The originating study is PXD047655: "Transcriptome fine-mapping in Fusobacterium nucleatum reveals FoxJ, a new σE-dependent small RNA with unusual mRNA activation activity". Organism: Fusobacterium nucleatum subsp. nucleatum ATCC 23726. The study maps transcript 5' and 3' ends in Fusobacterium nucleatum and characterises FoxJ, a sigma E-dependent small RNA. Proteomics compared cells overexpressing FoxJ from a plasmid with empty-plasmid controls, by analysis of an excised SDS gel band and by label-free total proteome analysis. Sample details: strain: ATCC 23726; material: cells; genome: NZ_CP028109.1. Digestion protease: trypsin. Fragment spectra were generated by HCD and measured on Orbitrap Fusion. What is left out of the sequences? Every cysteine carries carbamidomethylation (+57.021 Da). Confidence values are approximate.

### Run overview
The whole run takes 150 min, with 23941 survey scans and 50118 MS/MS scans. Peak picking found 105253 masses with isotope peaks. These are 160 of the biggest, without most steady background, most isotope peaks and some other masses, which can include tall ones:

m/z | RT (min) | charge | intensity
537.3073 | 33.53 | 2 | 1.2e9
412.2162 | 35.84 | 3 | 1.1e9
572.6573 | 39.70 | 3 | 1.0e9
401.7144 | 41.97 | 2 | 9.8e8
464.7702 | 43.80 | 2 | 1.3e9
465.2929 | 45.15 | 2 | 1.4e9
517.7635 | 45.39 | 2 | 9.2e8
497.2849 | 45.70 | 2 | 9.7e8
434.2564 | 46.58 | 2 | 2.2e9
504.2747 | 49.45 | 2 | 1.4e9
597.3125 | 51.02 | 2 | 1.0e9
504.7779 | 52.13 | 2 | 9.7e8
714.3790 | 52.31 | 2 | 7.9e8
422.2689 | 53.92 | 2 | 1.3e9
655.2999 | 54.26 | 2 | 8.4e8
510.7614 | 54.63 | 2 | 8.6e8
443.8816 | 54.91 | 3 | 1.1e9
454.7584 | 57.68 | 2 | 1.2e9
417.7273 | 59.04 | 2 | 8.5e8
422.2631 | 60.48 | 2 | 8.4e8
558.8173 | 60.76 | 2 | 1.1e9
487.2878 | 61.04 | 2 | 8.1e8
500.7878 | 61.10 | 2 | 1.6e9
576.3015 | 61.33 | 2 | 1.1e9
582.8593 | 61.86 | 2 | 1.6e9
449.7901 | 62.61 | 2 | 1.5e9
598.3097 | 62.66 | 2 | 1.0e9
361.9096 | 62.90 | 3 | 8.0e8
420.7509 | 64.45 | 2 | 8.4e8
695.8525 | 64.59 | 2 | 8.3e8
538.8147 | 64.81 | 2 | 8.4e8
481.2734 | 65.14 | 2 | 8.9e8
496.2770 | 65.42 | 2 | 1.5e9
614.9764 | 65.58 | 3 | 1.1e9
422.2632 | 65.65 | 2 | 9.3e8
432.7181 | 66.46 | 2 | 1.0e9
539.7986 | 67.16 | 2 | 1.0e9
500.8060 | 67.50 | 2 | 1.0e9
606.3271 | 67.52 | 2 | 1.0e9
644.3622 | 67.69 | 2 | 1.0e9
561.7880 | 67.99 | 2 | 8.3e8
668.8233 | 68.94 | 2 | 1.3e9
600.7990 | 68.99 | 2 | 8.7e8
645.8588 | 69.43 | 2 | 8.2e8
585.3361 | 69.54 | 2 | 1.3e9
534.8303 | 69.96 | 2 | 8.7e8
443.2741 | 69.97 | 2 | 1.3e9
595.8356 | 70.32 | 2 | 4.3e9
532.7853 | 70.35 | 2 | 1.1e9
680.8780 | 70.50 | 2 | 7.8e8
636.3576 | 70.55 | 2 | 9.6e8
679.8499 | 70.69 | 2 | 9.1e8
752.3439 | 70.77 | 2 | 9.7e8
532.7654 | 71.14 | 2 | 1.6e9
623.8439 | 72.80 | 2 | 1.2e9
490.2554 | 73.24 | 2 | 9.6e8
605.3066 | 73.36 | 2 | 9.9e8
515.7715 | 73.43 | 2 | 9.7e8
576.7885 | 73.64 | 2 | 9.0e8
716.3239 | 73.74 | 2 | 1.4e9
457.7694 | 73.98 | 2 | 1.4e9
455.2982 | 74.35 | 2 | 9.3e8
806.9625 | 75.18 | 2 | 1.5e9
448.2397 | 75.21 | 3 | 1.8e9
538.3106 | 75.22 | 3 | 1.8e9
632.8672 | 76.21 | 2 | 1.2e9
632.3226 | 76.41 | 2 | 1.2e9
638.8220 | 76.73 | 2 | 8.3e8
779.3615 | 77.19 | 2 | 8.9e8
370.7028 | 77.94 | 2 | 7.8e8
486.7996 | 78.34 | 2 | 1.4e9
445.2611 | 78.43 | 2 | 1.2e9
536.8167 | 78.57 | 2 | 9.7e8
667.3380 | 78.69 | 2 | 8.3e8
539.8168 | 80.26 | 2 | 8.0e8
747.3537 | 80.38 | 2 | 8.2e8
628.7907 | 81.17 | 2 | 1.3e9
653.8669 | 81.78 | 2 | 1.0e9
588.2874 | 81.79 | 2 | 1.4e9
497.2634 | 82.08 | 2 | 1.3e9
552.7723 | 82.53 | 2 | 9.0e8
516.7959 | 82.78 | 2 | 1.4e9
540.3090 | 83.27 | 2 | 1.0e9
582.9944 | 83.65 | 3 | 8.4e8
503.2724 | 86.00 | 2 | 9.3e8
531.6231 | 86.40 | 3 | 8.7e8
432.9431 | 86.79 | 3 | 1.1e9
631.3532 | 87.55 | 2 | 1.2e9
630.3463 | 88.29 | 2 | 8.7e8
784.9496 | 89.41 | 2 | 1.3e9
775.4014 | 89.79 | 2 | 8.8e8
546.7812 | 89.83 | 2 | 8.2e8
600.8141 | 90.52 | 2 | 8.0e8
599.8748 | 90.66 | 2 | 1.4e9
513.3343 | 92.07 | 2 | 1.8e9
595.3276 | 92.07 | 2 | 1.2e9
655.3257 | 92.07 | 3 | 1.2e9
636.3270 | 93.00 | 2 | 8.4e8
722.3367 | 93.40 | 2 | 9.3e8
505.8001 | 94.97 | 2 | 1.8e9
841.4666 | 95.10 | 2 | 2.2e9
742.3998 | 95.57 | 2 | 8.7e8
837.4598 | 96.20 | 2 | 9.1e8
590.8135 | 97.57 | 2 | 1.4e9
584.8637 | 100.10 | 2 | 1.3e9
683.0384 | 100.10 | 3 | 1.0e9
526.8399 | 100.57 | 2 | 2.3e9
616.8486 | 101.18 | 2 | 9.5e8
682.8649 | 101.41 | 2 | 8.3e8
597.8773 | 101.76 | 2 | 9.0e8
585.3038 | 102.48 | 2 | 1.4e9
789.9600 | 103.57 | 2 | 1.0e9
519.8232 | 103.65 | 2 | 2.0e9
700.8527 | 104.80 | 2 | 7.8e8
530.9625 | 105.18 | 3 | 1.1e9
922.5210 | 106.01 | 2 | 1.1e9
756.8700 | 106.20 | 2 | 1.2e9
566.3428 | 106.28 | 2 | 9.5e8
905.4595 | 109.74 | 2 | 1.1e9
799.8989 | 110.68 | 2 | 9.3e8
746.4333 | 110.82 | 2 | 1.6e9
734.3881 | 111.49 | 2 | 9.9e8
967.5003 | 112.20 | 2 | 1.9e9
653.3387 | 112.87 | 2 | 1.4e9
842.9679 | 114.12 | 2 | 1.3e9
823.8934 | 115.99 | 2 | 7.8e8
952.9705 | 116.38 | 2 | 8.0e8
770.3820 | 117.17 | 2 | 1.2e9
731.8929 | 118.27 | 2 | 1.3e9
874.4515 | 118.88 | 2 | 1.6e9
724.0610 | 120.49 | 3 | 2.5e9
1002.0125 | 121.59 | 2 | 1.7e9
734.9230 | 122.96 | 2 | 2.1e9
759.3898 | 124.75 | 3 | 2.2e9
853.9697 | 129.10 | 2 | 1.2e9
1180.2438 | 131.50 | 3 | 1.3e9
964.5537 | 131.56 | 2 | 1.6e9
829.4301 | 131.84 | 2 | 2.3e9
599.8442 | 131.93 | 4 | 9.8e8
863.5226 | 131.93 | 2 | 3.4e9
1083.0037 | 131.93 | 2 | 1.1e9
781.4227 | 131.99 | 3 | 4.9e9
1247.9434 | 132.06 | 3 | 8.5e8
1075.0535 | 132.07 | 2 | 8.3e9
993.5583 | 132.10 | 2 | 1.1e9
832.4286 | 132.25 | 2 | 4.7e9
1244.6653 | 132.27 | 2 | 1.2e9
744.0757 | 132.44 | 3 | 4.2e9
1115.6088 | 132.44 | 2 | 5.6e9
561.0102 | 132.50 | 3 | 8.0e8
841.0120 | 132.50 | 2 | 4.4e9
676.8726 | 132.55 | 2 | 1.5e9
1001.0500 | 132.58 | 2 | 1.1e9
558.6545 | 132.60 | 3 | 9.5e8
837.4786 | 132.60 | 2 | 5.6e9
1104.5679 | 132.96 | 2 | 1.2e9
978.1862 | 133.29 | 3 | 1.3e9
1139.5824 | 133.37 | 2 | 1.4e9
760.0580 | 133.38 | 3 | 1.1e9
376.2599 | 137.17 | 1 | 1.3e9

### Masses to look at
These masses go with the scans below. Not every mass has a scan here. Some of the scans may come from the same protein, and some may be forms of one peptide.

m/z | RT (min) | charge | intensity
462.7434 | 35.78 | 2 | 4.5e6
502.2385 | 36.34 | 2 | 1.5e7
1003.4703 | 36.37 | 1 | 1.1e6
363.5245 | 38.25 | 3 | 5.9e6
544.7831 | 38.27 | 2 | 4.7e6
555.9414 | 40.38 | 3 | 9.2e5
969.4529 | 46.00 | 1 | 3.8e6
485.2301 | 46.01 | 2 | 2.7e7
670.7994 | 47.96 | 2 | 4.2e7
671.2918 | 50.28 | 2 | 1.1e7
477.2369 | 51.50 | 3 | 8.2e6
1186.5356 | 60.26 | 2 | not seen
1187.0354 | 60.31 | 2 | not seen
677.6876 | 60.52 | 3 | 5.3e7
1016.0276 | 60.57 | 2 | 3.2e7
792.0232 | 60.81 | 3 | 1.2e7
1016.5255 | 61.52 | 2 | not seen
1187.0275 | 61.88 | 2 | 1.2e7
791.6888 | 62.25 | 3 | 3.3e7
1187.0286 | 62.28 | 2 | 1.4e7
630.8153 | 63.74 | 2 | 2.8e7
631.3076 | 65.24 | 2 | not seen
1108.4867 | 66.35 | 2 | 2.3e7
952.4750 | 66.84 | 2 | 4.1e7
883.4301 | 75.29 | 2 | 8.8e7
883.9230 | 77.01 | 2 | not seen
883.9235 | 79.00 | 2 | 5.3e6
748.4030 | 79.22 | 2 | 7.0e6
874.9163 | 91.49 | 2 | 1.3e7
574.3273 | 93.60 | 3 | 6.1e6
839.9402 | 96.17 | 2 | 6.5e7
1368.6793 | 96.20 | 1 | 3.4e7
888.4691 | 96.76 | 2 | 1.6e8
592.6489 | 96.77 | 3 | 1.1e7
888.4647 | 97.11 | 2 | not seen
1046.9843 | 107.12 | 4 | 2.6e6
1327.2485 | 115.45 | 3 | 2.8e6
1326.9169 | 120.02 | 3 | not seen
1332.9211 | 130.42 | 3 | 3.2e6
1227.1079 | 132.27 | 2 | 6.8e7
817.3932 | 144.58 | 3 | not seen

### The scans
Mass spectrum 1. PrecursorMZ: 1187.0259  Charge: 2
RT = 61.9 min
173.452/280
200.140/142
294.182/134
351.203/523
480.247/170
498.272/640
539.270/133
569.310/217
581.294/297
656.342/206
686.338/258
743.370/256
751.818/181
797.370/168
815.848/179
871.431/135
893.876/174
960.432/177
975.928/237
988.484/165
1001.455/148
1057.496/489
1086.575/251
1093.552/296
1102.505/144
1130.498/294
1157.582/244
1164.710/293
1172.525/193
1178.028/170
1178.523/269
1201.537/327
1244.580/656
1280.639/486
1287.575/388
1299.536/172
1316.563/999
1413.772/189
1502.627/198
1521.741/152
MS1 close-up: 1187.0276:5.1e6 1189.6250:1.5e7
Annotation: y2 294.182, y3 351.203, y4 498.272, b5 539.270, y5 569.310, y6 656.342, b6 686.338, b15++ 751.818, b16++ 815.848, y8 871.431, b18-H2O++ 893.876, b10 1001.455, y10 1057.496, a11 1102.505, b11 1130.498, y11 1172.525, prec-H2O++ 1178.028, prec-NH3++ 1178.523, b12 1201.537, b13-NH3 1299.536, b13 1316.563, b15 1502.627
Peptide candidates: {"RHSSAFGSGNEAN[Deamidated]GEQSSAFGFK": "secure"}
Source protein: Hep/Hag repeat protein (HMPREF0397_0351, D5RAW6)

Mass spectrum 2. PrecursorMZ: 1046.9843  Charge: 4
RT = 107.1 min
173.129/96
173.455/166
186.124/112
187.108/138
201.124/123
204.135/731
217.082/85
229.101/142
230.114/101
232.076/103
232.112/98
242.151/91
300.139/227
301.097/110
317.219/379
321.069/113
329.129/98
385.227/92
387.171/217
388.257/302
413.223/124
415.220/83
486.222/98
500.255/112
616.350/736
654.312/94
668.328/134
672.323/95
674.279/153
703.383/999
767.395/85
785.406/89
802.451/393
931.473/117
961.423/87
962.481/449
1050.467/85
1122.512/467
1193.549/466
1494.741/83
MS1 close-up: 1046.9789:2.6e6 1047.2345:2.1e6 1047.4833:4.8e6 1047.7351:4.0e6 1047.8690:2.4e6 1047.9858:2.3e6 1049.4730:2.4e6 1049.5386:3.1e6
Annotation: -
Peptide candidates: no peptide assigned

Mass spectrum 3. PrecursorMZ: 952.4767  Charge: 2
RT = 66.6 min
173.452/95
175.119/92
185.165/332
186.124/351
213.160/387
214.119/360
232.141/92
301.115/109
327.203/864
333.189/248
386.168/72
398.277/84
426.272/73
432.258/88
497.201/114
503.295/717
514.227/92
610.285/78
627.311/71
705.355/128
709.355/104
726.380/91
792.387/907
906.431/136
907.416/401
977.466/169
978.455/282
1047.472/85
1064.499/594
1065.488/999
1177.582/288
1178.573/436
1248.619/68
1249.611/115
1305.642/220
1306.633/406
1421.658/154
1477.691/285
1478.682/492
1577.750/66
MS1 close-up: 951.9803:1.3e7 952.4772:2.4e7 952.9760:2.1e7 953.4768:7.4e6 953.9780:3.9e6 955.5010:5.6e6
Annotation: y1 175.119, a2 185.165, int. VN-CO 186.124, b2 213.160, int. VN 214.119, y2 232.141, int. GDGA 301.115, b3 327.203, y3 333.189, int. NVGD 386.168, a4 398.277, b4 426.272, y4 432.258, y5 503.295, y7 705.355, b8-NH3 709.355, b8 726.380, y8 792.387, y9 907.416, y10 978.455, y11-H2O 1047.472, y11 1065.488, y12 1178.573, y13 1249.611, y14 1306.633, y15 1421.658, y16 1478.682, y17 1577.750
Peptide candidates: {"IVNVGDGAISAN[Deamidated]SSDAVTGR": "probable"}
Source protein: Hep/Hag repeat protein (HMPREF0397_0351, D5RAW6)

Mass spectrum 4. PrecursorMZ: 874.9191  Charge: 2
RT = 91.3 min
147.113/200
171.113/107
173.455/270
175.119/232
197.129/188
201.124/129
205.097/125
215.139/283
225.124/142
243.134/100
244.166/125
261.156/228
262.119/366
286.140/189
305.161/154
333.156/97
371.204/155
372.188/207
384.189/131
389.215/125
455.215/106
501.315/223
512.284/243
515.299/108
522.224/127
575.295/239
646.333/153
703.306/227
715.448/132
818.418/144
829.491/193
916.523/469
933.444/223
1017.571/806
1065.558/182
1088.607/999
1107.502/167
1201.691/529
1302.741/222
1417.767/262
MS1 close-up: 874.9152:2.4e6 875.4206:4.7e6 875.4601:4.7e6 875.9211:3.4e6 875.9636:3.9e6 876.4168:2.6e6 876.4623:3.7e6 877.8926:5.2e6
Annotation: y1 147.113, a2 197.129, b2 225.124, y2 261.156, int. GID 286.140, y3-H2O 371.204, y3-NH3 372.188, y3 389.215, y4 575.295, y5 646.333, b7 703.306, y7 818.418, y8 933.444
Peptide candidates: {"[Gln->pyro-Glu]-QLYSGNGIDTAAWQNK": "secure"}
Source protein: Hep/Hag repeat protein (HMPREF0397_0351, D5RAW6)
Likely co-fragmented peptide: FGGADTLATSNTIAAAIR, 2+, precursor 875.46. Ions: y1 175.119, b2 205.097, b3 262.119, b4 333.156, y5 501.315, y7 715.448, y8 829.491, y9 916.523, y10 1017.571, y11 1088.607, y12 1201.691, y13 1302.741, y14 1417.767

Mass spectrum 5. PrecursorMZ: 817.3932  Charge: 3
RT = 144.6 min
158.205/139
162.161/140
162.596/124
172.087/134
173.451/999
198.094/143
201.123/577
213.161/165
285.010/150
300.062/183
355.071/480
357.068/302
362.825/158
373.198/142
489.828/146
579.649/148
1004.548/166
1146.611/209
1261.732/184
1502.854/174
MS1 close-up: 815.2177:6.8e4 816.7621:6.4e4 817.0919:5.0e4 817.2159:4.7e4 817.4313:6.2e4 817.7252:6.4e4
Annotation: -
Peptide candidates: not identified

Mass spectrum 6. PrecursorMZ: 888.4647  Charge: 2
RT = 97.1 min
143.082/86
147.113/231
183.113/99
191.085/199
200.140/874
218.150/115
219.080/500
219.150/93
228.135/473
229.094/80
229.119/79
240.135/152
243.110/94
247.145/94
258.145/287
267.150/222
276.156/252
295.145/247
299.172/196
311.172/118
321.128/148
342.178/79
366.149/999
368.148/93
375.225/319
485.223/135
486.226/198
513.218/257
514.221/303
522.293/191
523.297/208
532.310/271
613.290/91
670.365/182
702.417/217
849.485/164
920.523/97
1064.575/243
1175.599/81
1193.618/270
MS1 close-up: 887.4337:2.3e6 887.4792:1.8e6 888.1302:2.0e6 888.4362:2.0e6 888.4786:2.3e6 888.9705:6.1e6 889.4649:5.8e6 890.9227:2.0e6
Annotation: y1 147.113, a2 200.140, y2 218.150, b2 228.135, int. GIS-H2O 240.135, int. ANG 243.110, int. GIS 258.145, b3 299.172, y5 532.310, y7 702.417, y8 849.485, y9 920.523, y11 1064.575, y12-H2O 1175.599, y12 1193.618
Peptide candidates: {"NIANGIEGSAFGISNLAK": "secure"}
Source protein: Hep/Hag repeat protein (HMPREF0397_0351, D5RAW6)

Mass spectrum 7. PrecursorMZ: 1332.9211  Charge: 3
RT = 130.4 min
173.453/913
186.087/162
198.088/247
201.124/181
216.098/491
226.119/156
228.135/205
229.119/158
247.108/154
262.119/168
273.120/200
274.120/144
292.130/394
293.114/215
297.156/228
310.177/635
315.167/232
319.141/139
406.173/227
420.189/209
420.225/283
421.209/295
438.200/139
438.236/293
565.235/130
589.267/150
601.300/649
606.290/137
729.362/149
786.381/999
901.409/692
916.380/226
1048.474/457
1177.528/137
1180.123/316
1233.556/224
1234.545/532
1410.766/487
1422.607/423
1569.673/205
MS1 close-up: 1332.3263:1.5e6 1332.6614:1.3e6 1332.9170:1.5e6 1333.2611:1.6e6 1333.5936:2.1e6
Annotation: int. GQ 186.087, b2-H2O 198.088, int. TV 201.124, b2 216.098, int. EV 229.119, int. FN 262.119, int. GSQ 273.120, int. QY 292.130, int. YE 293.114, b3-H2O 297.156, y2 310.177, b3 315.167, int. GFN 319.141, int. SGFN 406.173, int. QYQ 420.189, y3-H2O 420.225, y3-NH3 421.209, y3 438.236, y9++ 589.267, y4 601.300, b6 606.290, y5 729.362, y6 786.381, y7 901.409, y8 1048.474, y9 1177.528, y10 1234.545
Peptide candidates: {"NTVSGFNSSAFGSQYEVTGNFSGAFGM[Oxidation]GEFN[Deamidated]GQYQYK picked at isotope +2": "probable"}
Source protein: Hep/Hag repeat protein (HMPREF0397_0351, D5RAW6)

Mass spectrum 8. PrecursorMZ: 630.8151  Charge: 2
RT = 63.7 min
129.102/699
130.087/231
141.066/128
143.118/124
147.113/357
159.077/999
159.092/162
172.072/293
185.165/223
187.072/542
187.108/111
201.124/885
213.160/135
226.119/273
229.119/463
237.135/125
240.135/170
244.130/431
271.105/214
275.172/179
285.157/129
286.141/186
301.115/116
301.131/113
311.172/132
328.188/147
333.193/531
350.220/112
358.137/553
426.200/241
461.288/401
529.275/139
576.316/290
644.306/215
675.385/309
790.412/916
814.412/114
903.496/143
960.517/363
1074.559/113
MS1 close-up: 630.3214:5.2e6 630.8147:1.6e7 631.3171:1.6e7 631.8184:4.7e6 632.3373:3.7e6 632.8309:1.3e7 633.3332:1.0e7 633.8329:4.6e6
Annotation: y1-H2O 129.102, y1-NH3 130.087, y1 147.113, a2 159.077, imm(W) 159.092, int. NG 172.072, b2 187.072, int. ID-CO 201.124, int. ID 229.119, int. DK 244.130, int. NGI 285.157, int. GID 286.141, b3 301.115, int. IDV 328.188, y2 333.193, b4 358.137, y3 461.288, y9-NH3++ 529.275, y4 576.316, y5 675.385, y6 790.412, y7 903.496, y8 960.517, y9 1074.559
Peptide candidates: {"DANGIDVDKWK": "secure"}
Source protein: Hep/Hag repeat protein (HMPREF0397_0351, D5RAW6)

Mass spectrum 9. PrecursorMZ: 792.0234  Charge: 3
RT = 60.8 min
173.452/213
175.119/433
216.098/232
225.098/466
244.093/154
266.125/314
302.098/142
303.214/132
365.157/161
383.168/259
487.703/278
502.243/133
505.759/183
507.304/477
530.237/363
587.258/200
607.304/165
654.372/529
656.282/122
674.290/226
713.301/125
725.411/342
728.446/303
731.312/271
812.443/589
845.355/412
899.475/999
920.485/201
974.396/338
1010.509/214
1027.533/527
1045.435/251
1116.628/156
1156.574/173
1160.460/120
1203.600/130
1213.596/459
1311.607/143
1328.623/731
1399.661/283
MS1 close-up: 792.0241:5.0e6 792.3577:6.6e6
Annotation: -
Peptide candidates: no reliable match

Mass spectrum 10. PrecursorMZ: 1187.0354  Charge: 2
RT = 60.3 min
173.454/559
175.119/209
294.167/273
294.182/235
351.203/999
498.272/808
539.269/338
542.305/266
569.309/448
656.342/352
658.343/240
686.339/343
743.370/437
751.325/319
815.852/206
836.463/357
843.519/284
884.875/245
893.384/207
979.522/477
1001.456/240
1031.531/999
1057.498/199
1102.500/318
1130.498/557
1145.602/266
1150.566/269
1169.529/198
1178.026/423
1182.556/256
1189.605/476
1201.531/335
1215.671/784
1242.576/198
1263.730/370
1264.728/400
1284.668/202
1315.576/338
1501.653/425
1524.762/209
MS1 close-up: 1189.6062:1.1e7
Annotation: b2 294.167, y2 294.182, y3 351.203, y4 498.272, b5 539.269, y5 569.309, y6 656.342, a6 658.343, b6 686.339, b15++ 751.325, b18-H2O++ 893.384, b10 1001.456, y10 1057.498, a11 1102.500, b11 1130.498, prec-NH3++ 1178.026, b12 1201.531, y12 1242.576, b13 1315.576, b15 1501.653
Peptide candidates: {"RHSSAFGSGNEANGEQSSAFGFK picked at isotope +1": "secure"}
Source protein: Hep/Hag repeat protein (HMPREF0397_0351, D5RAW6)

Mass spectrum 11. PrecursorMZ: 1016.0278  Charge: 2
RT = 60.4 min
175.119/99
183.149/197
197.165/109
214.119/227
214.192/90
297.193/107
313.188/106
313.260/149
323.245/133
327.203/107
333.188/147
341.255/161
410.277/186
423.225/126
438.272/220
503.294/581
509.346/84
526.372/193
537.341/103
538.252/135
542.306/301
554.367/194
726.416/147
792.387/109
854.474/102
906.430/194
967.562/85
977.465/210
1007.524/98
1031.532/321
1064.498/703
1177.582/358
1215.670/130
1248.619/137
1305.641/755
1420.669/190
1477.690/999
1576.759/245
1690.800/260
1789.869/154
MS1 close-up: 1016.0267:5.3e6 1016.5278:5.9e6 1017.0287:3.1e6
Against scan 3, this peptide measures about 127.10 Da heavier. The peaks in common include scan 3's y1, y3, y5 and y8.
Annotation: y1 175.119, int. VN 214.119, a2 214.192, int. VNV 313.188, a3 313.260, b3-H2O 323.245, int. IVN 327.203, y3 333.188, b3 341.255, b4-NH3 438.272, y5 503.294, a5 526.372, b5-NH3 537.341, b5 554.367, b7 726.416, y8 792.387, b9 854.474, y9 906.430, b10 967.562, y10 977.465, prec-NH3++ 1007.524, y11 1064.498, y12 1177.582, y13 1248.619, y14 1305.641, y15 1420.669, y16 1477.690, y17 1576.759, y18 1690.800, y19 1789.869
Peptide candidates: {"KIVNVGDGAISANSSDAVTGR": "secure"}
Source protein: Hep/Hag repeat protein (HMPREF0397_0351, D5RAW6)

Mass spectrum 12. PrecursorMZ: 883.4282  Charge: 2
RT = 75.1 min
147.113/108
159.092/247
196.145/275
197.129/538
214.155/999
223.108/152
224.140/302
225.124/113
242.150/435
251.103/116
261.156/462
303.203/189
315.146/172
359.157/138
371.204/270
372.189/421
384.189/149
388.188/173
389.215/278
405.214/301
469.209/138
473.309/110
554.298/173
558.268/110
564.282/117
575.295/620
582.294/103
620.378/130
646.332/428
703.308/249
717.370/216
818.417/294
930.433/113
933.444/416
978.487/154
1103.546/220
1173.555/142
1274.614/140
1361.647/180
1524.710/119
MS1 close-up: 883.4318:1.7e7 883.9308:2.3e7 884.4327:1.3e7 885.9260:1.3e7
Against scan 4, the neutral mass is about 17.02 Da heavier. Recurring here: scan 4's y1, y2, y3, y4, y5, y7 and y8.
Annotation: y1 147.113, imm(W) 159.092, a2 214.155, int. YS-CO 223.108, b2-H2O 224.140, b2-NH3 225.124, b2 242.150, int. YS 251.103, y2 261.156, int. WQ 315.146, int. DTAA 359.157, y3-H2O 371.204, y3-NH3 372.189, b3-NH3 388.188, y3 389.215, b3 405.214, y4-NH3 558.268, y4 575.295, y5 646.332, b7-NH3 703.308, y6 717.370, y7 818.417, b9-H2O 930.433, y8 933.444, y10 1103.546, b12-H2O 1173.555, y12 1274.614, y13 1361.647, y14 1524.710
Peptide candidates: {"QLYSGNGIDTAAWQNK": "secure"}
Source protein: Hep/Hag repeat protein (HMPREF0397_0351, D5RAW6)

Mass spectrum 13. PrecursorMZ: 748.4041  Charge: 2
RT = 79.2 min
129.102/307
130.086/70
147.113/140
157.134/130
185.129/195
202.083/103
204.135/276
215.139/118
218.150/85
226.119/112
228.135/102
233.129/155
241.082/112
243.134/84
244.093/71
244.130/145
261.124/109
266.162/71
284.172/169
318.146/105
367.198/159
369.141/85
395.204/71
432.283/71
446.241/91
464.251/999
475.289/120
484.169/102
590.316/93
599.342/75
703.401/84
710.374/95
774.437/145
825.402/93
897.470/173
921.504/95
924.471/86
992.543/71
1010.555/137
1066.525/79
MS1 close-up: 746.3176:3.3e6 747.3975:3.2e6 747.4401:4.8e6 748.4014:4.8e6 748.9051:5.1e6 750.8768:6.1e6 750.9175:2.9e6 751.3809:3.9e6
Annotation: y1-H2O 129.102, y1-NH3 130.086, y1 147.113, a2 215.139, b2 243.134, y2-H2O 266.162, y2 284.172, y3-H2O 395.204, b5 599.342, b6-H2O 710.374, y7 897.470, y8-H2O 992.543, y8 1010.555
Peptide candidates: {"IEDKIEELIEHK": "probable"}
Source protein: a variant or close relative of Ribosome maturation factor RimP (rimP, Q8RHJ4)
Likely co-fragmented peptide: EEQDAFALDSQLK, 2+, precursor 747.36. Ions: y4 475.289, y5 590.316, y6 703.401, y7 774.437, y8 921.504

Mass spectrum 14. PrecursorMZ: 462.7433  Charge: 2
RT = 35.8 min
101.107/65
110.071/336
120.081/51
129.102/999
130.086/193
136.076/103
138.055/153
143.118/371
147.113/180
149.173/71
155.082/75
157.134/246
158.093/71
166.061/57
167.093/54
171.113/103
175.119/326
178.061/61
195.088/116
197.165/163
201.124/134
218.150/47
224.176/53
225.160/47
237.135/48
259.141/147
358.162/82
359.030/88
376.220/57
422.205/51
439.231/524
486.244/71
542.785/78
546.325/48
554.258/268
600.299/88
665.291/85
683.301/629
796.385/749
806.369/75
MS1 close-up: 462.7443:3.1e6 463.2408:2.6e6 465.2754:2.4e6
Annotation: a1 101.107, imm(Y) 136.076, y1-NH3 158.093, y1 175.119, b2-H2O 224.176, b2-NH3 225.160, y2-NH3 259.141, int. LED 358.162, y3-NH3 422.205, y3 439.231, y4 554.258, y5-H2O 665.291, y5 683.301, y6 796.385
Peptide candidates: {"KLEDYTR": "secure"}
Source protein: Ribosome maturation factor RimP (rimP, Q8RHJ4)

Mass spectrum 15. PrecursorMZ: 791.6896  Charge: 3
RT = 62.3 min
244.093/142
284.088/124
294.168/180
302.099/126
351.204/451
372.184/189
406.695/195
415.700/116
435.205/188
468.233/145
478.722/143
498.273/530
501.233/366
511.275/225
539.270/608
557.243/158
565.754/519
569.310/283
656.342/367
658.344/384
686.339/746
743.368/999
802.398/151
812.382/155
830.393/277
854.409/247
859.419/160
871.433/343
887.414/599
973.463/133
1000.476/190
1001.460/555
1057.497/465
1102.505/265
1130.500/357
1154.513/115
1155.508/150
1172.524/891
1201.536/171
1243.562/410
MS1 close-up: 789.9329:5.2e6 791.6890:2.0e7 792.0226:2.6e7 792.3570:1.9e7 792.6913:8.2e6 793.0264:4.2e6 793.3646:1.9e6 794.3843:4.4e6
Same neutral mass as scan 1, at another charge and at about the same time. Shared peaks include that scan's b12, y3, y4, y5, y6, y8, y10 and y11.
Annotation: int. NE 244.093, int. N[Deamidated]GE-H2O 284.088, b2 294.168, int. N[Deamidated]GE 302.099, y3 351.204, b7++ 372.184, b8-H2O++ 406.695, b8++ 415.700, b9-H2O++ 435.205, b4 468.233, y4 498.273, b10++ 501.233, a5 511.275, b5 539.270, b11-NH3++ 557.243, b11++ 565.754, y5 569.310, y6 656.342, a6 658.344, b6 686.339, a8 802.398, b8-H2O 812.382, b8 830.393, y8-NH3 854.409, a9 859.419, y8 871.433, b9 887.414, a10 973.463, y9 1000.476, b10 1001.460, y10 1057.497, a11 1102.505, b11 1130.500, y11-H2O 1154.513, y11-NH3 1155.508, y11 1172.524, b12 1201.536, y12 1243.562
Peptide candidates: {"RHSSAFGSGNEAN[Deamidated]GEQSSAFGFK": "secure"}
Source protein: Hep/Hag repeat protein (HMPREF0397_0351, D5RAW6)

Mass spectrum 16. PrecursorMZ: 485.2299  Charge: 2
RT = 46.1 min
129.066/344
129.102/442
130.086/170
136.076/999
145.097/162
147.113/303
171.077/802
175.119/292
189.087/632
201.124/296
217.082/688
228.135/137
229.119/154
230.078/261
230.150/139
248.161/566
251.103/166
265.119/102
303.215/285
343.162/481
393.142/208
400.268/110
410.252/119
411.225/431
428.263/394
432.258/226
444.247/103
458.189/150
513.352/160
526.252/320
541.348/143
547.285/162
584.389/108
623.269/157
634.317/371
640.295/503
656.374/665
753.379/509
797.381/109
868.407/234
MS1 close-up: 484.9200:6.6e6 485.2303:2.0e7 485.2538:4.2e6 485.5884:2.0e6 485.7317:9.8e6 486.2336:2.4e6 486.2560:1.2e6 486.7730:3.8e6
Annotation: y1-H2O 129.102, y1-NH3 130.086, imm(Y) 136.076, y1 147.113, a2 189.087, int. DL-CO 201.124, b2 217.082, int. LN 228.135, int. DL 229.119, int. ND 230.078, y2-H2O 230.150, y2 248.161, int. YT 265.119, int. DLN 343.162, int. NDY 393.142, y3 411.225, int. DLND 458.189, y4 526.252, y5-NH3 623.269, y5 640.295, y6 753.379, y7 868.407
Peptide candidates: {"TDLNDYTK": "secure"}
Source protein: Hep/Hag repeat protein (HMPREF0397_0351, D5RAW6)
Likely co-fragmented peptide: RLASLDYSDEKR, 3+, precursor 484.92. Ions: y1 175.119, y2 303.215, b4 428.263, y3 432.258, b5 541.348, y4 547.285, y5 634.317, b6 656.374, y6 797.381

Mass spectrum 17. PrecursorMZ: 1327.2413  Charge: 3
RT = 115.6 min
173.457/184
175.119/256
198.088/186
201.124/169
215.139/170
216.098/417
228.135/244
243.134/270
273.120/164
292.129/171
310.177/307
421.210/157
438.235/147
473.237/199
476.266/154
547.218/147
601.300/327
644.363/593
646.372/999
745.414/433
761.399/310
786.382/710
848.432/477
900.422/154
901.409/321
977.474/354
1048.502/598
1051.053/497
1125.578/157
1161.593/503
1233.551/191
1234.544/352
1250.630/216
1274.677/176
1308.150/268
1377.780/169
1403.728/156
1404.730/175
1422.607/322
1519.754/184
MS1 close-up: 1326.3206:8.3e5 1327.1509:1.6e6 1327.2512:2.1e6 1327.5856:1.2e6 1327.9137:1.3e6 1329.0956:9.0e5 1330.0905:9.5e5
Annotation: b2-H2O 198.088, b2 216.098, int. GSQ 273.120, int. SGF 292.129, y2 310.177, y3-NH3 421.210, y3 438.235, y4 601.300, y6 786.382, y7 901.409, y10 1234.544, y12 1422.607
Peptide candidates: {"NTVSGFNSSAFGSQYEVTGNFSGAFGMGEFN[Deamidated]GQYQYK picked at isotope +1": "uncertain"}
Source protein: Hep/Hag repeat protein (HMPREF0397_0351, D5RAW6), if the peptide is right

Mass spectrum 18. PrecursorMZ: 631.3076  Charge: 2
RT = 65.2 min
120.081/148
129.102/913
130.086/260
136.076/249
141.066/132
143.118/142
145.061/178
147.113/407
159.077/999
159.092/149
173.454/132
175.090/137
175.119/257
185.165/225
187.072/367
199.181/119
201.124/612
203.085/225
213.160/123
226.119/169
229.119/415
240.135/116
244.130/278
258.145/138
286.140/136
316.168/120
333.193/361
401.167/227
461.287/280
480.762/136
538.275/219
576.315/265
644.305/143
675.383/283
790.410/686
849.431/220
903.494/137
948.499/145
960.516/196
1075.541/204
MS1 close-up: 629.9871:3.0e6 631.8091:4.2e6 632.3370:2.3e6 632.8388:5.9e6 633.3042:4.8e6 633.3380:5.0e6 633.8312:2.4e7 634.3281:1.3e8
Compared with scan 8, this peptide measures about 0.98 Da heavier. Recurring here: that scan's y1, y2, y3, y4, y5, y6, y7 and y8. Moved by the same mass: scan 8's y9 to 1075.541.
Annotation: y1-H2O 129.102, y1-NH3 130.086, y1 147.113, a2 159.077, imm(W) 159.092, b2 187.072, int. ID-CO 201.124, int. ID 229.119, int. DK 244.130, int. N[Deamidated]GI 286.140, y2-NH3 316.168, y2 333.193, int. N[Deamidated]GID 401.167, y3 461.287, y8++ 480.762, y9++ 538.275, y4 576.315, y5 675.383, y6 790.410, y7 903.494, y8 960.516, y9 1075.541
Peptide candidates: {"DAN[Deamidated]GIDVDKWK": "secure"}
Source protein: Hep/Hag repeat protein (HMPREF0397_0351, D5RAW6)

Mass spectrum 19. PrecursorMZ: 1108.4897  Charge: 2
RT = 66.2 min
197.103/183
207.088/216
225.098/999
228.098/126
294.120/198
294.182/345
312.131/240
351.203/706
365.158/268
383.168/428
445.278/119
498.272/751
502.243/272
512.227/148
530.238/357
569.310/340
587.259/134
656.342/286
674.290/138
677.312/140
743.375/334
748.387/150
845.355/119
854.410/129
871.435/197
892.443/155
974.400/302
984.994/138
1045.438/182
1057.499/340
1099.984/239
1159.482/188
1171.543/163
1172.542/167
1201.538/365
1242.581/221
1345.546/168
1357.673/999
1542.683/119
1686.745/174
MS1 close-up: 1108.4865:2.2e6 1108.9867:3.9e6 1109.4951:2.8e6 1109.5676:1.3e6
Compared with scan 1, this peptide measures about 157.07 Da lighter. The peaks in common include scan 1's y2, y3, y4, y5, y6, y8 and y10. Moved by the same mass: that scan's b13 to 1159.482 (b12 here), b15 to 1345.546 (b14 here).
Annotation: a2 197.103, b2-H2O 207.088, b2 225.098, b3-H2O 294.120, y2 294.182, b3 312.131, y3 351.203, b4-H2O 365.158, b4 383.168, y4 498.272, a5 502.243, b5-H2O 512.227, b5 530.238, y5 569.310, b6 587.259, y6 656.342, b7 674.290, y13-H2O++ 677.312, y7 743.375, b9 845.355, y8-NH3 854.410, y8 871.435, b10 974.400, b11 1045.438, y10 1057.499, prec-NH3++ 1099.984, b12 1159.482, y11 1171.543, y11 isotope 1172.542, y12 1242.581, b14 1345.546, y15 1542.683, y17 1686.745
Peptide candidates: {"HSSAFGSGNEANGEQSSAFGFK": "secure"}
Source protein: Hep/Hag repeat protein (HMPREF0397_0351, D5RAW6)

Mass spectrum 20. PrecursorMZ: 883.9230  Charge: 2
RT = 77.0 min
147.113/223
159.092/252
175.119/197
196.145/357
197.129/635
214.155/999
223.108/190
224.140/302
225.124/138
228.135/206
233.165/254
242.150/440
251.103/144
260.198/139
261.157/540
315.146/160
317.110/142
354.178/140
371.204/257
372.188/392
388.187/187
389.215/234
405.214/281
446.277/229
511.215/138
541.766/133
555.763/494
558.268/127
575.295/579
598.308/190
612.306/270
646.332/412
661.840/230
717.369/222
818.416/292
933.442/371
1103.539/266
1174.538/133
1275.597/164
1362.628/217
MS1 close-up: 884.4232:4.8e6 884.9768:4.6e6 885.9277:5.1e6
Against scan 12, this peptide measures about 0.99 Da heavier. Shared peaks include that scan's y1, y2, y3, y4, y5, y6, y7 and y8. Moved by the same mass: scan 12's y12 to 1275.597, y13 to 1362.628.
Annotation: y1 147.113, imm(W) 159.092, a2 214.155, int. YS-CO 223.108, b2-H2O 224.140, b2-NH3 225.124, b2 242.150, int. YS 251.103, y2 261.157, int. WQ 315.146, int. SGN[Deamidated]G 317.110, y3-H2O 371.204, y3-NH3 372.188, b3-NH3 388.187, y3 389.215, b3 405.214, y4-NH3 558.268, y4 575.295, y5 646.332, y6 717.369, y7 818.416, y8 933.442, b12-H2O 1174.538, y12 1275.597, y13 1362.628
Peptide candidates: {"QLYSGN[Deamidated]GIDTAAWQNK": "secure"}
Source protein: Hep/Hag repeat protein (HMPREF0397_0351, D5RAW6)

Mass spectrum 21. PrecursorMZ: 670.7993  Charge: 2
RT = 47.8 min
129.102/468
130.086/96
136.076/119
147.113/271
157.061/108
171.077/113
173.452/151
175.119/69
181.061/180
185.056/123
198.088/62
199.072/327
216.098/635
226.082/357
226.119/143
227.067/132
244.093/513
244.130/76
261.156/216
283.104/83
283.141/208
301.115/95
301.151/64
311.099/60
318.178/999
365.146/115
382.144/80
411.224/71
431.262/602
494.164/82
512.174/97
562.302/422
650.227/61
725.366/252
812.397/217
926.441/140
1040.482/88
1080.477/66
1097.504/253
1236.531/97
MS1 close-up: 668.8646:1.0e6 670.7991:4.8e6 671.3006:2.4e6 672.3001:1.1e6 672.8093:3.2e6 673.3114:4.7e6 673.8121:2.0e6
Annotation: y1-H2O 129.102, y1-NH3 130.086, imm(Y) 136.076, y1 147.113, a2 216.098, b2-H2O 226.082, b2-NH3 227.067, b2 244.093, y2-NH3 244.130, y2 261.156, b3-H2O 283.104, b3 301.115, y3-NH3 301.151, y3 318.178, int. NSY 365.146, int. SYM 382.144, y4 431.262, b5-NH3 512.174, y5 562.302, y6 725.366, y7 812.397, y8 926.441, y9 1040.482, y10-NH3 1080.477, y10 1097.504
Peptide candidates: {"NEGNNSYMIGNK": "secure"}
Source protein: Hep/Hag repeat protein (HMPREF0397_0351, D5RAW6)

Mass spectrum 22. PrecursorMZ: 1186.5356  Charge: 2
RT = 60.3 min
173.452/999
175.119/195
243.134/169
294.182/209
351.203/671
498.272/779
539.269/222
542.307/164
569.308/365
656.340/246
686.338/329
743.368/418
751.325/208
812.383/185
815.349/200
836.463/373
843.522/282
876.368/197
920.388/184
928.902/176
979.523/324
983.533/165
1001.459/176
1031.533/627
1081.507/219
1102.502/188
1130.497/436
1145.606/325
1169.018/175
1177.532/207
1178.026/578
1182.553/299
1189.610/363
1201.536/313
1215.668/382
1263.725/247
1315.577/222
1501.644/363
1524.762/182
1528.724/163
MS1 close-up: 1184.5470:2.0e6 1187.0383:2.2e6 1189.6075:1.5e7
Against scan 1, the neutral mass is about 0.98 Da lighter. Recurring here: scan 1's b10, b11, b12, y2, y3, y4, y5 and y6. Moved by the same mass, divided by the ion's charge: scan 1's b13 to 1315.577, b15 to 1501.644, b15++ to 751.325, b16++ to 815.349.
Annotation: y2 294.182, y3 351.203, y4 498.272, b5 539.269, y5 569.308, y6 656.340, b6 686.338, b15++ 751.325, b8-H2O 812.383, b16++ 815.349, b19-H2O++ 928.902, b10 1001.459, a11 1102.502, b11 1130.497, prec-H2O++ 1177.532, prec-NH3++ 1178.026, b12 1201.536, b13 1315.577, b15 1501.644
Peptide candidates: {"RHSSAFGSGNEANGEQSSAFGFK": "secure"}
Source protein: Hep/Hag repeat protein (HMPREF0397_0351, D5RAW6)

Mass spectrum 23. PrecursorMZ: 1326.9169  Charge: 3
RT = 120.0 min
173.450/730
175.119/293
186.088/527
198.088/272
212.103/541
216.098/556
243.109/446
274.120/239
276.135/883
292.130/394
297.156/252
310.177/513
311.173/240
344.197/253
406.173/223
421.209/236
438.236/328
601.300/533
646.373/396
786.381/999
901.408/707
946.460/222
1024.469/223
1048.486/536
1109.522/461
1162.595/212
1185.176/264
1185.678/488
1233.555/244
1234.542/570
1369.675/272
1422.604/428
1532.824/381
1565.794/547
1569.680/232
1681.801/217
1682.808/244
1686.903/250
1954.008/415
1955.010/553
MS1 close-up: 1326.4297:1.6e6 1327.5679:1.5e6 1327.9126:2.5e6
Annotation: b2-H2O 198.088, b2 216.098, int. SGF-H2O 274.120, int. AFG 276.135, int. SGF 292.130, b3-H2O 297.156, y2 310.177, int. SGFN 406.173, y3-NH3 421.209, y3 438.236, y4 601.300, y6 786.381, y7 901.408, y8 1048.486, y10 1234.542, y12 1422.604, y13 1569.680
Peptide candidates: {"NTVSGFNSSAFGSQYEVTGNFSGAFGMGEFN[Deamidated]GQYQYK": "probable"}
Source protein: Hep/Hag repeat protein (HMPREF0397_0351, D5RAW6)

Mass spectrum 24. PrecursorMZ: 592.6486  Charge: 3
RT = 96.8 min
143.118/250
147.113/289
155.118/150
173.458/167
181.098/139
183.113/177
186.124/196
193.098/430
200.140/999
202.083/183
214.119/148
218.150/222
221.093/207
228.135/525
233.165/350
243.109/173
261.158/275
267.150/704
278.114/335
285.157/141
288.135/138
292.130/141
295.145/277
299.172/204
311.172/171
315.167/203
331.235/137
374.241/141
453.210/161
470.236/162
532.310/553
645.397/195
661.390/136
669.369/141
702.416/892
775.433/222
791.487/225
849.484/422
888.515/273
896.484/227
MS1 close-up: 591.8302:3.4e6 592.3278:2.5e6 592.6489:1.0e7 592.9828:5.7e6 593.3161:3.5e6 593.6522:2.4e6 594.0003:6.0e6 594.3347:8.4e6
Same neutral mass as scan 6, in a different charge state and at about the same time. Recurring here: that scan's b2, b3, y1, y2, y5, y7 and y8.
Annotation: y1 147.113, a2 200.140, int. SN 202.083, y2 218.150, b2 228.135, int. ANG 243.109, int. NGI 285.157, b3 299.172, int. ISN 315.167, y3 331.235, b5-NH3 453.210, b5 470.236, y5 532.310, y6 645.397, y7 702.416, y8 849.484
Peptide candidates: {"NIANGIEGSAFGISNLAK": "secure"}
Source protein: Hep/Hag repeat protein (HMPREF0397_0351, D5RAW6)

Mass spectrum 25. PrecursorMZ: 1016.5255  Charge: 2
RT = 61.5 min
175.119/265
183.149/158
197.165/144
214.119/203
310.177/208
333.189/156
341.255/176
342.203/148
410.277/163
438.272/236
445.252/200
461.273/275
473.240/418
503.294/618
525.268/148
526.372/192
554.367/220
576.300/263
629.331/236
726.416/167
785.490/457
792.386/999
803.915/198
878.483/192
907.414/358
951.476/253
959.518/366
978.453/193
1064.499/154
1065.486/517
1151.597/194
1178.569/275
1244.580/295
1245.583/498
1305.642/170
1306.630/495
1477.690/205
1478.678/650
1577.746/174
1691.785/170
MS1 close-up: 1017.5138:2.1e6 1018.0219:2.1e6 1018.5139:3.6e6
Against scan 11, the neutral mass is about 1.00 Da heavier. Shared peaks include scan 11's b3, b5, b7, y1, y3, y5 and y8. Moved by the same mass: scan 11's y9 to 907.414, y10 to 978.453, y11 to 1065.486, y12 to 1178.569, y14 to 1306.630.
Annotation: y1 175.119, int. VN 214.119, y3 333.189, b3 341.255, b4-NH3 438.272, y5 503.294, a5 526.372, b5 554.367, b7 726.416, y8 792.386, y9 907.414, y10 978.453, y11 1065.486, y12 1178.569, y14 1306.630, y16 1478.678, y17 1577.746, y18 1691.785
Peptide candidates: {"KIVNVGDGAISAN[Deamidated]SSDAVTGR": "secure"}
Source protein: Hep/Hag repeat protein (HMPREF0397_0351, D5RAW6)

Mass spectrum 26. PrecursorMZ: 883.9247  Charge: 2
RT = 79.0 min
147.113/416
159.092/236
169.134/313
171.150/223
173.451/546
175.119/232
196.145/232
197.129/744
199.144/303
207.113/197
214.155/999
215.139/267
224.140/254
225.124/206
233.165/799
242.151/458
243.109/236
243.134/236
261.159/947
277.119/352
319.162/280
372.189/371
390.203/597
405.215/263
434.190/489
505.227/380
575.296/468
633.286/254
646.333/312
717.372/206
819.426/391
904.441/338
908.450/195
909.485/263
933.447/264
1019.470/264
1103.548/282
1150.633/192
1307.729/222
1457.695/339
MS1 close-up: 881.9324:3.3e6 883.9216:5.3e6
Same precursor as scan 20, but 2 min later. The peaks in common include that scan's b2, b3, y1, y2, y4, y5, y6 and y8.
Annotation: y1 147.113, imm(W) 159.092, a2 214.155, b2-H2O 224.140, b2-NH3 225.124, b2 242.151, y2 261.159, y3-NH3 372.189, b3 405.215, y4 575.296, y5 646.333, y6 717.372, y8 933.447, y10 1103.548
Peptide candidates: {"QLYSGN[Deamidated]GIDTAAWQNK": "probable", "QLYSGNGIDTAAWQNK picked at isotope +1": "outside chance"}
The 1 Da shift has two readings: isotope or deamidation.
Source protein: Hep/Hag repeat protein (HMPREF0397_0351, D5RAW6)

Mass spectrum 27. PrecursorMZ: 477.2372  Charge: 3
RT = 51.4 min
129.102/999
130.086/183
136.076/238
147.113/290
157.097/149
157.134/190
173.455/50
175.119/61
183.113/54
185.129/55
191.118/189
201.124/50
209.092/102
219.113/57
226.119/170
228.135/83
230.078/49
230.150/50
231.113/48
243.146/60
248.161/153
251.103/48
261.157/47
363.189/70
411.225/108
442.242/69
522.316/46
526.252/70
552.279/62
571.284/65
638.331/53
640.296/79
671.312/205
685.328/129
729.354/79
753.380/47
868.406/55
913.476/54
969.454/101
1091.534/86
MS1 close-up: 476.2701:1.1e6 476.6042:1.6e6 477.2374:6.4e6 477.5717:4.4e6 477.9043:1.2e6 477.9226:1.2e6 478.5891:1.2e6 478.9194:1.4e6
Against scan 16, this peptide measures about 460.24 Da heavier. The peaks in common include that scan's y1, y2, y3, y4, y5, y6 and y7.
Annotation: y1-H2O 129.102, y1-NH3 130.086, imm(Y) 136.076, y1 147.113, a2 191.118, b2 219.113, y2-H2O 230.150, y2 248.161, y3 411.225, y4 526.252, y5 640.296, y6 753.380, y7 868.406, y8 969.454
Peptide candidates: {"FANKTDLNDYTK": "probable"}
Source protein: Hep/Hag repeat protein (HMPREF0397_0351, D5RAW6)

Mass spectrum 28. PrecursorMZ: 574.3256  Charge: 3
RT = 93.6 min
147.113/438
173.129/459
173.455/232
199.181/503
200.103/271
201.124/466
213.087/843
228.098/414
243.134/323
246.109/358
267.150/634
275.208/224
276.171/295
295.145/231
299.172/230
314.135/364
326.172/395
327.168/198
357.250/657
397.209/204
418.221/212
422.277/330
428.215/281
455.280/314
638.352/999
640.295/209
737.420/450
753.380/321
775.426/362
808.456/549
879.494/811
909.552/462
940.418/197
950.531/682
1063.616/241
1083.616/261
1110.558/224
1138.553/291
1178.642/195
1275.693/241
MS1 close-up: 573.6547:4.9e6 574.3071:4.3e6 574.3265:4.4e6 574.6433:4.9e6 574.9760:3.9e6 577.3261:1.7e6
Annotation: y1 147.113, a2 267.150, b2 295.145, y3 357.250, y8++ 455.280, y8 909.552, y10 1083.616
Peptide candidates: {"FFLEVSSPGLERPLK picked at isotope +2": "favoured"}
Source protein: Ribosome maturation factor RimP (rimP, Q8RHJ4), if the peptide is right

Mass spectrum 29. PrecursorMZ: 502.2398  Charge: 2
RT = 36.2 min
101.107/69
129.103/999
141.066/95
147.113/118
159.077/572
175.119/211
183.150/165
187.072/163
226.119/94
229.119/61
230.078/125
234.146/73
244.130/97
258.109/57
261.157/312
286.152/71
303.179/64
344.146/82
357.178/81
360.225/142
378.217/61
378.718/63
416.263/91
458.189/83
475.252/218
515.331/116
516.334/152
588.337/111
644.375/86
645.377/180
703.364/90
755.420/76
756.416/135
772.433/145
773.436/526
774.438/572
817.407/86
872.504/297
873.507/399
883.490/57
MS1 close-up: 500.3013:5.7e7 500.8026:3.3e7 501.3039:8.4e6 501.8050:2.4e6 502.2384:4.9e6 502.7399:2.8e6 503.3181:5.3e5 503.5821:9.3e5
Annotation: imm(K) 101.107, y1-H2O 129.103, y1 147.113, a2 159.077, b2 187.072, y2-NH3 244.130, y2 261.157, int. DID 344.146, y3 360.225, int. NDID 458.189, y4 475.252, y5 588.337, y6 703.364, y7 817.407
Peptide candidates: {"DANDIDVNK": "secure"}
Source protein: Hep/Hag repeat protein (HMPREF0397_0351, D5RAW6)

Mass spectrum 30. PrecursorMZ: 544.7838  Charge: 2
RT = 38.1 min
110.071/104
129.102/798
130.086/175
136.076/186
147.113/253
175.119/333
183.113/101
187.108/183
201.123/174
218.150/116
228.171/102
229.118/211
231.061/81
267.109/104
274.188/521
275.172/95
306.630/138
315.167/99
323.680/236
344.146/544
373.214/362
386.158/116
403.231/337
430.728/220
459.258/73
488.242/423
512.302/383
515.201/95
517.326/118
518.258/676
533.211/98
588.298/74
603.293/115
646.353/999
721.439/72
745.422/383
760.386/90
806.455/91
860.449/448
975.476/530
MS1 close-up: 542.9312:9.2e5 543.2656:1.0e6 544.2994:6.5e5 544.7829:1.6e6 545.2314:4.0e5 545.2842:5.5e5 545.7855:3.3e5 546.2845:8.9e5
Annotation: y1 175.119, a2 201.123, int. VK 228.171, b2 229.118, int. DD 231.061, y2 274.188, y5-NH3++ 315.167, y5++ 323.680, b3 344.146, y6++ 373.214, y3 403.231, y7++ 430.728, y8++ 488.242, y4 518.258, y5 646.353, y6 745.422, y7 860.449, y8 975.476
Peptide candidates: {"IDDVKDEVR": "secure"}
Source protein: Hep/Hag repeat protein (HMPREF0397_0351, D5RAW6)

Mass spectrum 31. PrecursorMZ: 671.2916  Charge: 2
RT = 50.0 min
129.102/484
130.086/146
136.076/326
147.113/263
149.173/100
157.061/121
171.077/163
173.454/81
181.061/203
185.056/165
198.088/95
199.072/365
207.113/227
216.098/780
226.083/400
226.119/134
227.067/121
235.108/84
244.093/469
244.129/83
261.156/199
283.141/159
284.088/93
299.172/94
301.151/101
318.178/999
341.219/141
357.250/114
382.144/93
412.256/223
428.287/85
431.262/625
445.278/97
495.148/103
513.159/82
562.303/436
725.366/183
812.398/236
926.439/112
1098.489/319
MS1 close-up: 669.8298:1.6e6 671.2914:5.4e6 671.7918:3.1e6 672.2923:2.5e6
Against scan 21, the neutral mass is about 0.98 Da heavier. Shared peaks include scan 21's y1, y2, y3, y4, y5, y6, y7 and y8. Moved by the same mass: that scan's y10 to 1098.489.
Annotation: y1-H2O 129.102, y1-NH3 130.086, imm(Y) 136.076, y1 147.113, a2 216.098, b2-H2O 226.083, b2-NH3 227.067, b2 244.093, y2-NH3 244.129, y2 261.156, b3-NH3 284.088, y3-NH3 301.151, y3 318.178, int. SYM 382.144, y4 431.262, b5-NH3 513.159, y5 562.303, y6 725.366, y7 812.398, y8 926.439, y10 1098.489
Peptide candidates: {"NEGN[Deamidated]NSYMIGNK": "probable"}
Source protein: Hep/Hag repeat protein (HMPREF0397_0351, D5RAW6)

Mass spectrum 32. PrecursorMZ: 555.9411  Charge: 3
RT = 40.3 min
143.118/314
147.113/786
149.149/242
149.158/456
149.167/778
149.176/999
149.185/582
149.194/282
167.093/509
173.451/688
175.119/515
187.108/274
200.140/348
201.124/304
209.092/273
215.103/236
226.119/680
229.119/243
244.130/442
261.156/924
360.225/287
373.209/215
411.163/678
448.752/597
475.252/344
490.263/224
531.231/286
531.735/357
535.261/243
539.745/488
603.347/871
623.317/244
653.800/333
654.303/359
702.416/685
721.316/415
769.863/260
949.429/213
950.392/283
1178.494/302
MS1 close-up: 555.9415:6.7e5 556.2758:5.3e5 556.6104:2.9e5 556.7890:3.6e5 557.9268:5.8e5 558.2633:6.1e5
Annotation: y1 147.113, y2-NH3 244.130, y2 261.156, y3 360.225, y4 475.252, b9-NH3++ 531.231, b9-NH3++ isotope 531.735, b9++ 539.745, b11++ 653.800, b11++ isotope 654.303
Peptide candidates: {"K[Methyl]NDYKDANDIDVNK": "outside chance", "KNDYK[Methyl]DANDIDVNK": "outside chance"}
Positional isomers that this scan does not fully resolve.
Source protein: Hep/Hag repeat protein (HMPREF0397_0351, D5RAW6), if the peptide is right

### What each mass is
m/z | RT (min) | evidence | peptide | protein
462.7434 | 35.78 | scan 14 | KLEDYTR | rimP
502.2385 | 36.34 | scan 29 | DANDIDVNK | Hep/Hag repeat protein (D5RAW6)
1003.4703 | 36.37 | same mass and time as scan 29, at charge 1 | DANDIDVNK | Hep/Hag repeat protein (D5RAW6)
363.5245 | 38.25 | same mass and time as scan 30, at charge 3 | IDDVKDEVR | Hep/Hag repeat protein (D5RAW6)
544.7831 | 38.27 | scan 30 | IDDVKDEVR | Hep/Hag repeat protein (D5RAW6)
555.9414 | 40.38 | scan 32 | K[Methyl]NDYKDANDIDVNK (only a guess) | Hep/Hag repeat protein (D5RAW6), if the peptide is right
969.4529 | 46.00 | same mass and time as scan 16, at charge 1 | TDLNDYTK | Hep/Hag repeat protein (D5RAW6)
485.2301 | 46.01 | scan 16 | TDLNDYTK | Hep/Hag repeat protein (D5RAW6)
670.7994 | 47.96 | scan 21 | NEGNNSYMIGNK | Hep/Hag repeat protein (D5RAW6)
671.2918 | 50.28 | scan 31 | NEGN[Deamidated]NSYMIGNK | Hep/Hag repeat protein (D5RAW6)
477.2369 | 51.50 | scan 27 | FANKTDLNDYTK | Hep/Hag repeat protein (D5RAW6)
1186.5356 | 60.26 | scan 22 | RHSSAFGSGNEANGEQSSAFGFK | Hep/Hag repeat protein (D5RAW6)
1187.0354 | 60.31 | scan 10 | RHSSAFGSGNEANGEQSSAFGFK picked at isotope +1 | Hep/Hag repeat protein (D5RAW6)
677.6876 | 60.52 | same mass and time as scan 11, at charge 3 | KIVNVGDGAISANSSDAVTGR | Hep/Hag repeat protein (D5RAW6)
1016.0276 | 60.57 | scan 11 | KIVNVGDGAISANSSDAVTGR | Hep/Hag repeat protein (D5RAW6)
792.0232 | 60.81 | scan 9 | unlabelled | -
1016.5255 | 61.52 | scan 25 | KIVNVGDGAISAN[Deamidated]SSDAVTGR | Hep/Hag repeat protein (D5RAW6)
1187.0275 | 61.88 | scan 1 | RHSSAFGSGNEAN[Deamidated]GEQSSAFGFK | Hep/Hag repeat protein (D5RAW6)
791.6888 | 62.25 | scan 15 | RHSSAFGSGNEAN[Deamidated]GEQSSAFGFK | Hep/Hag repeat protein (D5RAW6)
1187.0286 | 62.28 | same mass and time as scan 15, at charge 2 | RHSSAFGSGNEAN[Deamidated]GEQSSAFGFK | Hep/Hag repeat protein (D5RAW6)
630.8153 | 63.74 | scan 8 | DANGIDVDKWK | Hep/Hag repeat protein (D5RAW6)
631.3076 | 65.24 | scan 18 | DAN[Deamidated]GIDVDKWK | Hep/Hag repeat protein (D5RAW6)
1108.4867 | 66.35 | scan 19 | HSSAFGSGNEANGEQSSAFGFK | Hep/Hag repeat protein (D5RAW6)
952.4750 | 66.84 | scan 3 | IVNVGDGAISAN[Deamidated]SSDAVTGR | Hep/Hag repeat protein (D5RAW6)
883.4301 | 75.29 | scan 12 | QLYSGNGIDTAAWQNK | Hep/Hag repeat protein (D5RAW6)
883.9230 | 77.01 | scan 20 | QLYSGN[Deamidated]GIDTAAWQNK | Hep/Hag repeat protein (D5RAW6)
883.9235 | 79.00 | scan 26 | QLYSGN[Deamidated]GIDTAAWQNK | Hep/Hag repeat protein (D5RAW6)
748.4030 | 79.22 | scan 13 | IEDKIEELIEHK | a variant or close relative of rimP
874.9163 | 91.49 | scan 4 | [Gln->pyro-Glu]-QLYSGNGIDTAAWQNK | Hep/Hag repeat protein (D5RAW6)
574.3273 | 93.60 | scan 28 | FFLEVSSPGLERPLK picked at isotope +2 (uncertain) | rimP, if the peptide is right
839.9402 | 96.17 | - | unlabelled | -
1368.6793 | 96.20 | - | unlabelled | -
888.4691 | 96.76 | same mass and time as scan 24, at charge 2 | NIANGIEGSAFGISNLAK | Hep/Hag repeat protein (D5RAW6)
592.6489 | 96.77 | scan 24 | NIANGIEGSAFGISNLAK | Hep/Hag repeat protein (D5RAW6)
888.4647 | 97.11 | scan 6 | NIANGIEGSAFGISNLAK | Hep/Hag repeat protein (D5RAW6)
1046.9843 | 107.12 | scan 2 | unlabelled | -
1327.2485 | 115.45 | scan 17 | NTVSGFNSSAFGSQYEVTGNFSGAFGMGEFN[Deamidated]GQYQYK picked at isotope +1 (uncertain) | Hep/Hag repeat protein (D5RAW6), if the peptide is right
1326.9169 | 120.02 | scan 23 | NTVSGFNSSAFGSQYEVTGNFSGAFGMGEFN[Deamidated]GQYQYK | Hep/Hag repeat protein (D5RAW6)
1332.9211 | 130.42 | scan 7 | NTVSGFNSSAFGSQYEVTGNFSGAFGM[Oxidation]GEFN[Deamidated]GQYQYK picked at isotope +2 | Hep/Hag repeat protein (D5RAW6)
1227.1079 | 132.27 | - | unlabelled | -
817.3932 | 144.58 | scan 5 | unlabelled | -

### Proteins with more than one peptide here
- Scans 1, 3, 4, 6, 7, 8, 10, 11, 12, 15, 16, 18, 19, 20, 21, 22, 23, 24, 25, 26, 27, 29, 30 and 31: 13 peptides of Hep/Hag repeat protein (HMPREF0397_0351, D5RAW6). These scans cover residues 71-88, 104-175, 226-262, 273-281, 310-321, 327-337 and 360-368 of its 492 residues. Scans 17 and 32 may belong here too.
- Scans 13 and 14: 2 peptides of Ribosome maturation factor RimP (rimP, Q8RHJ4) or of its close relatives. Scan 28 may belong here too.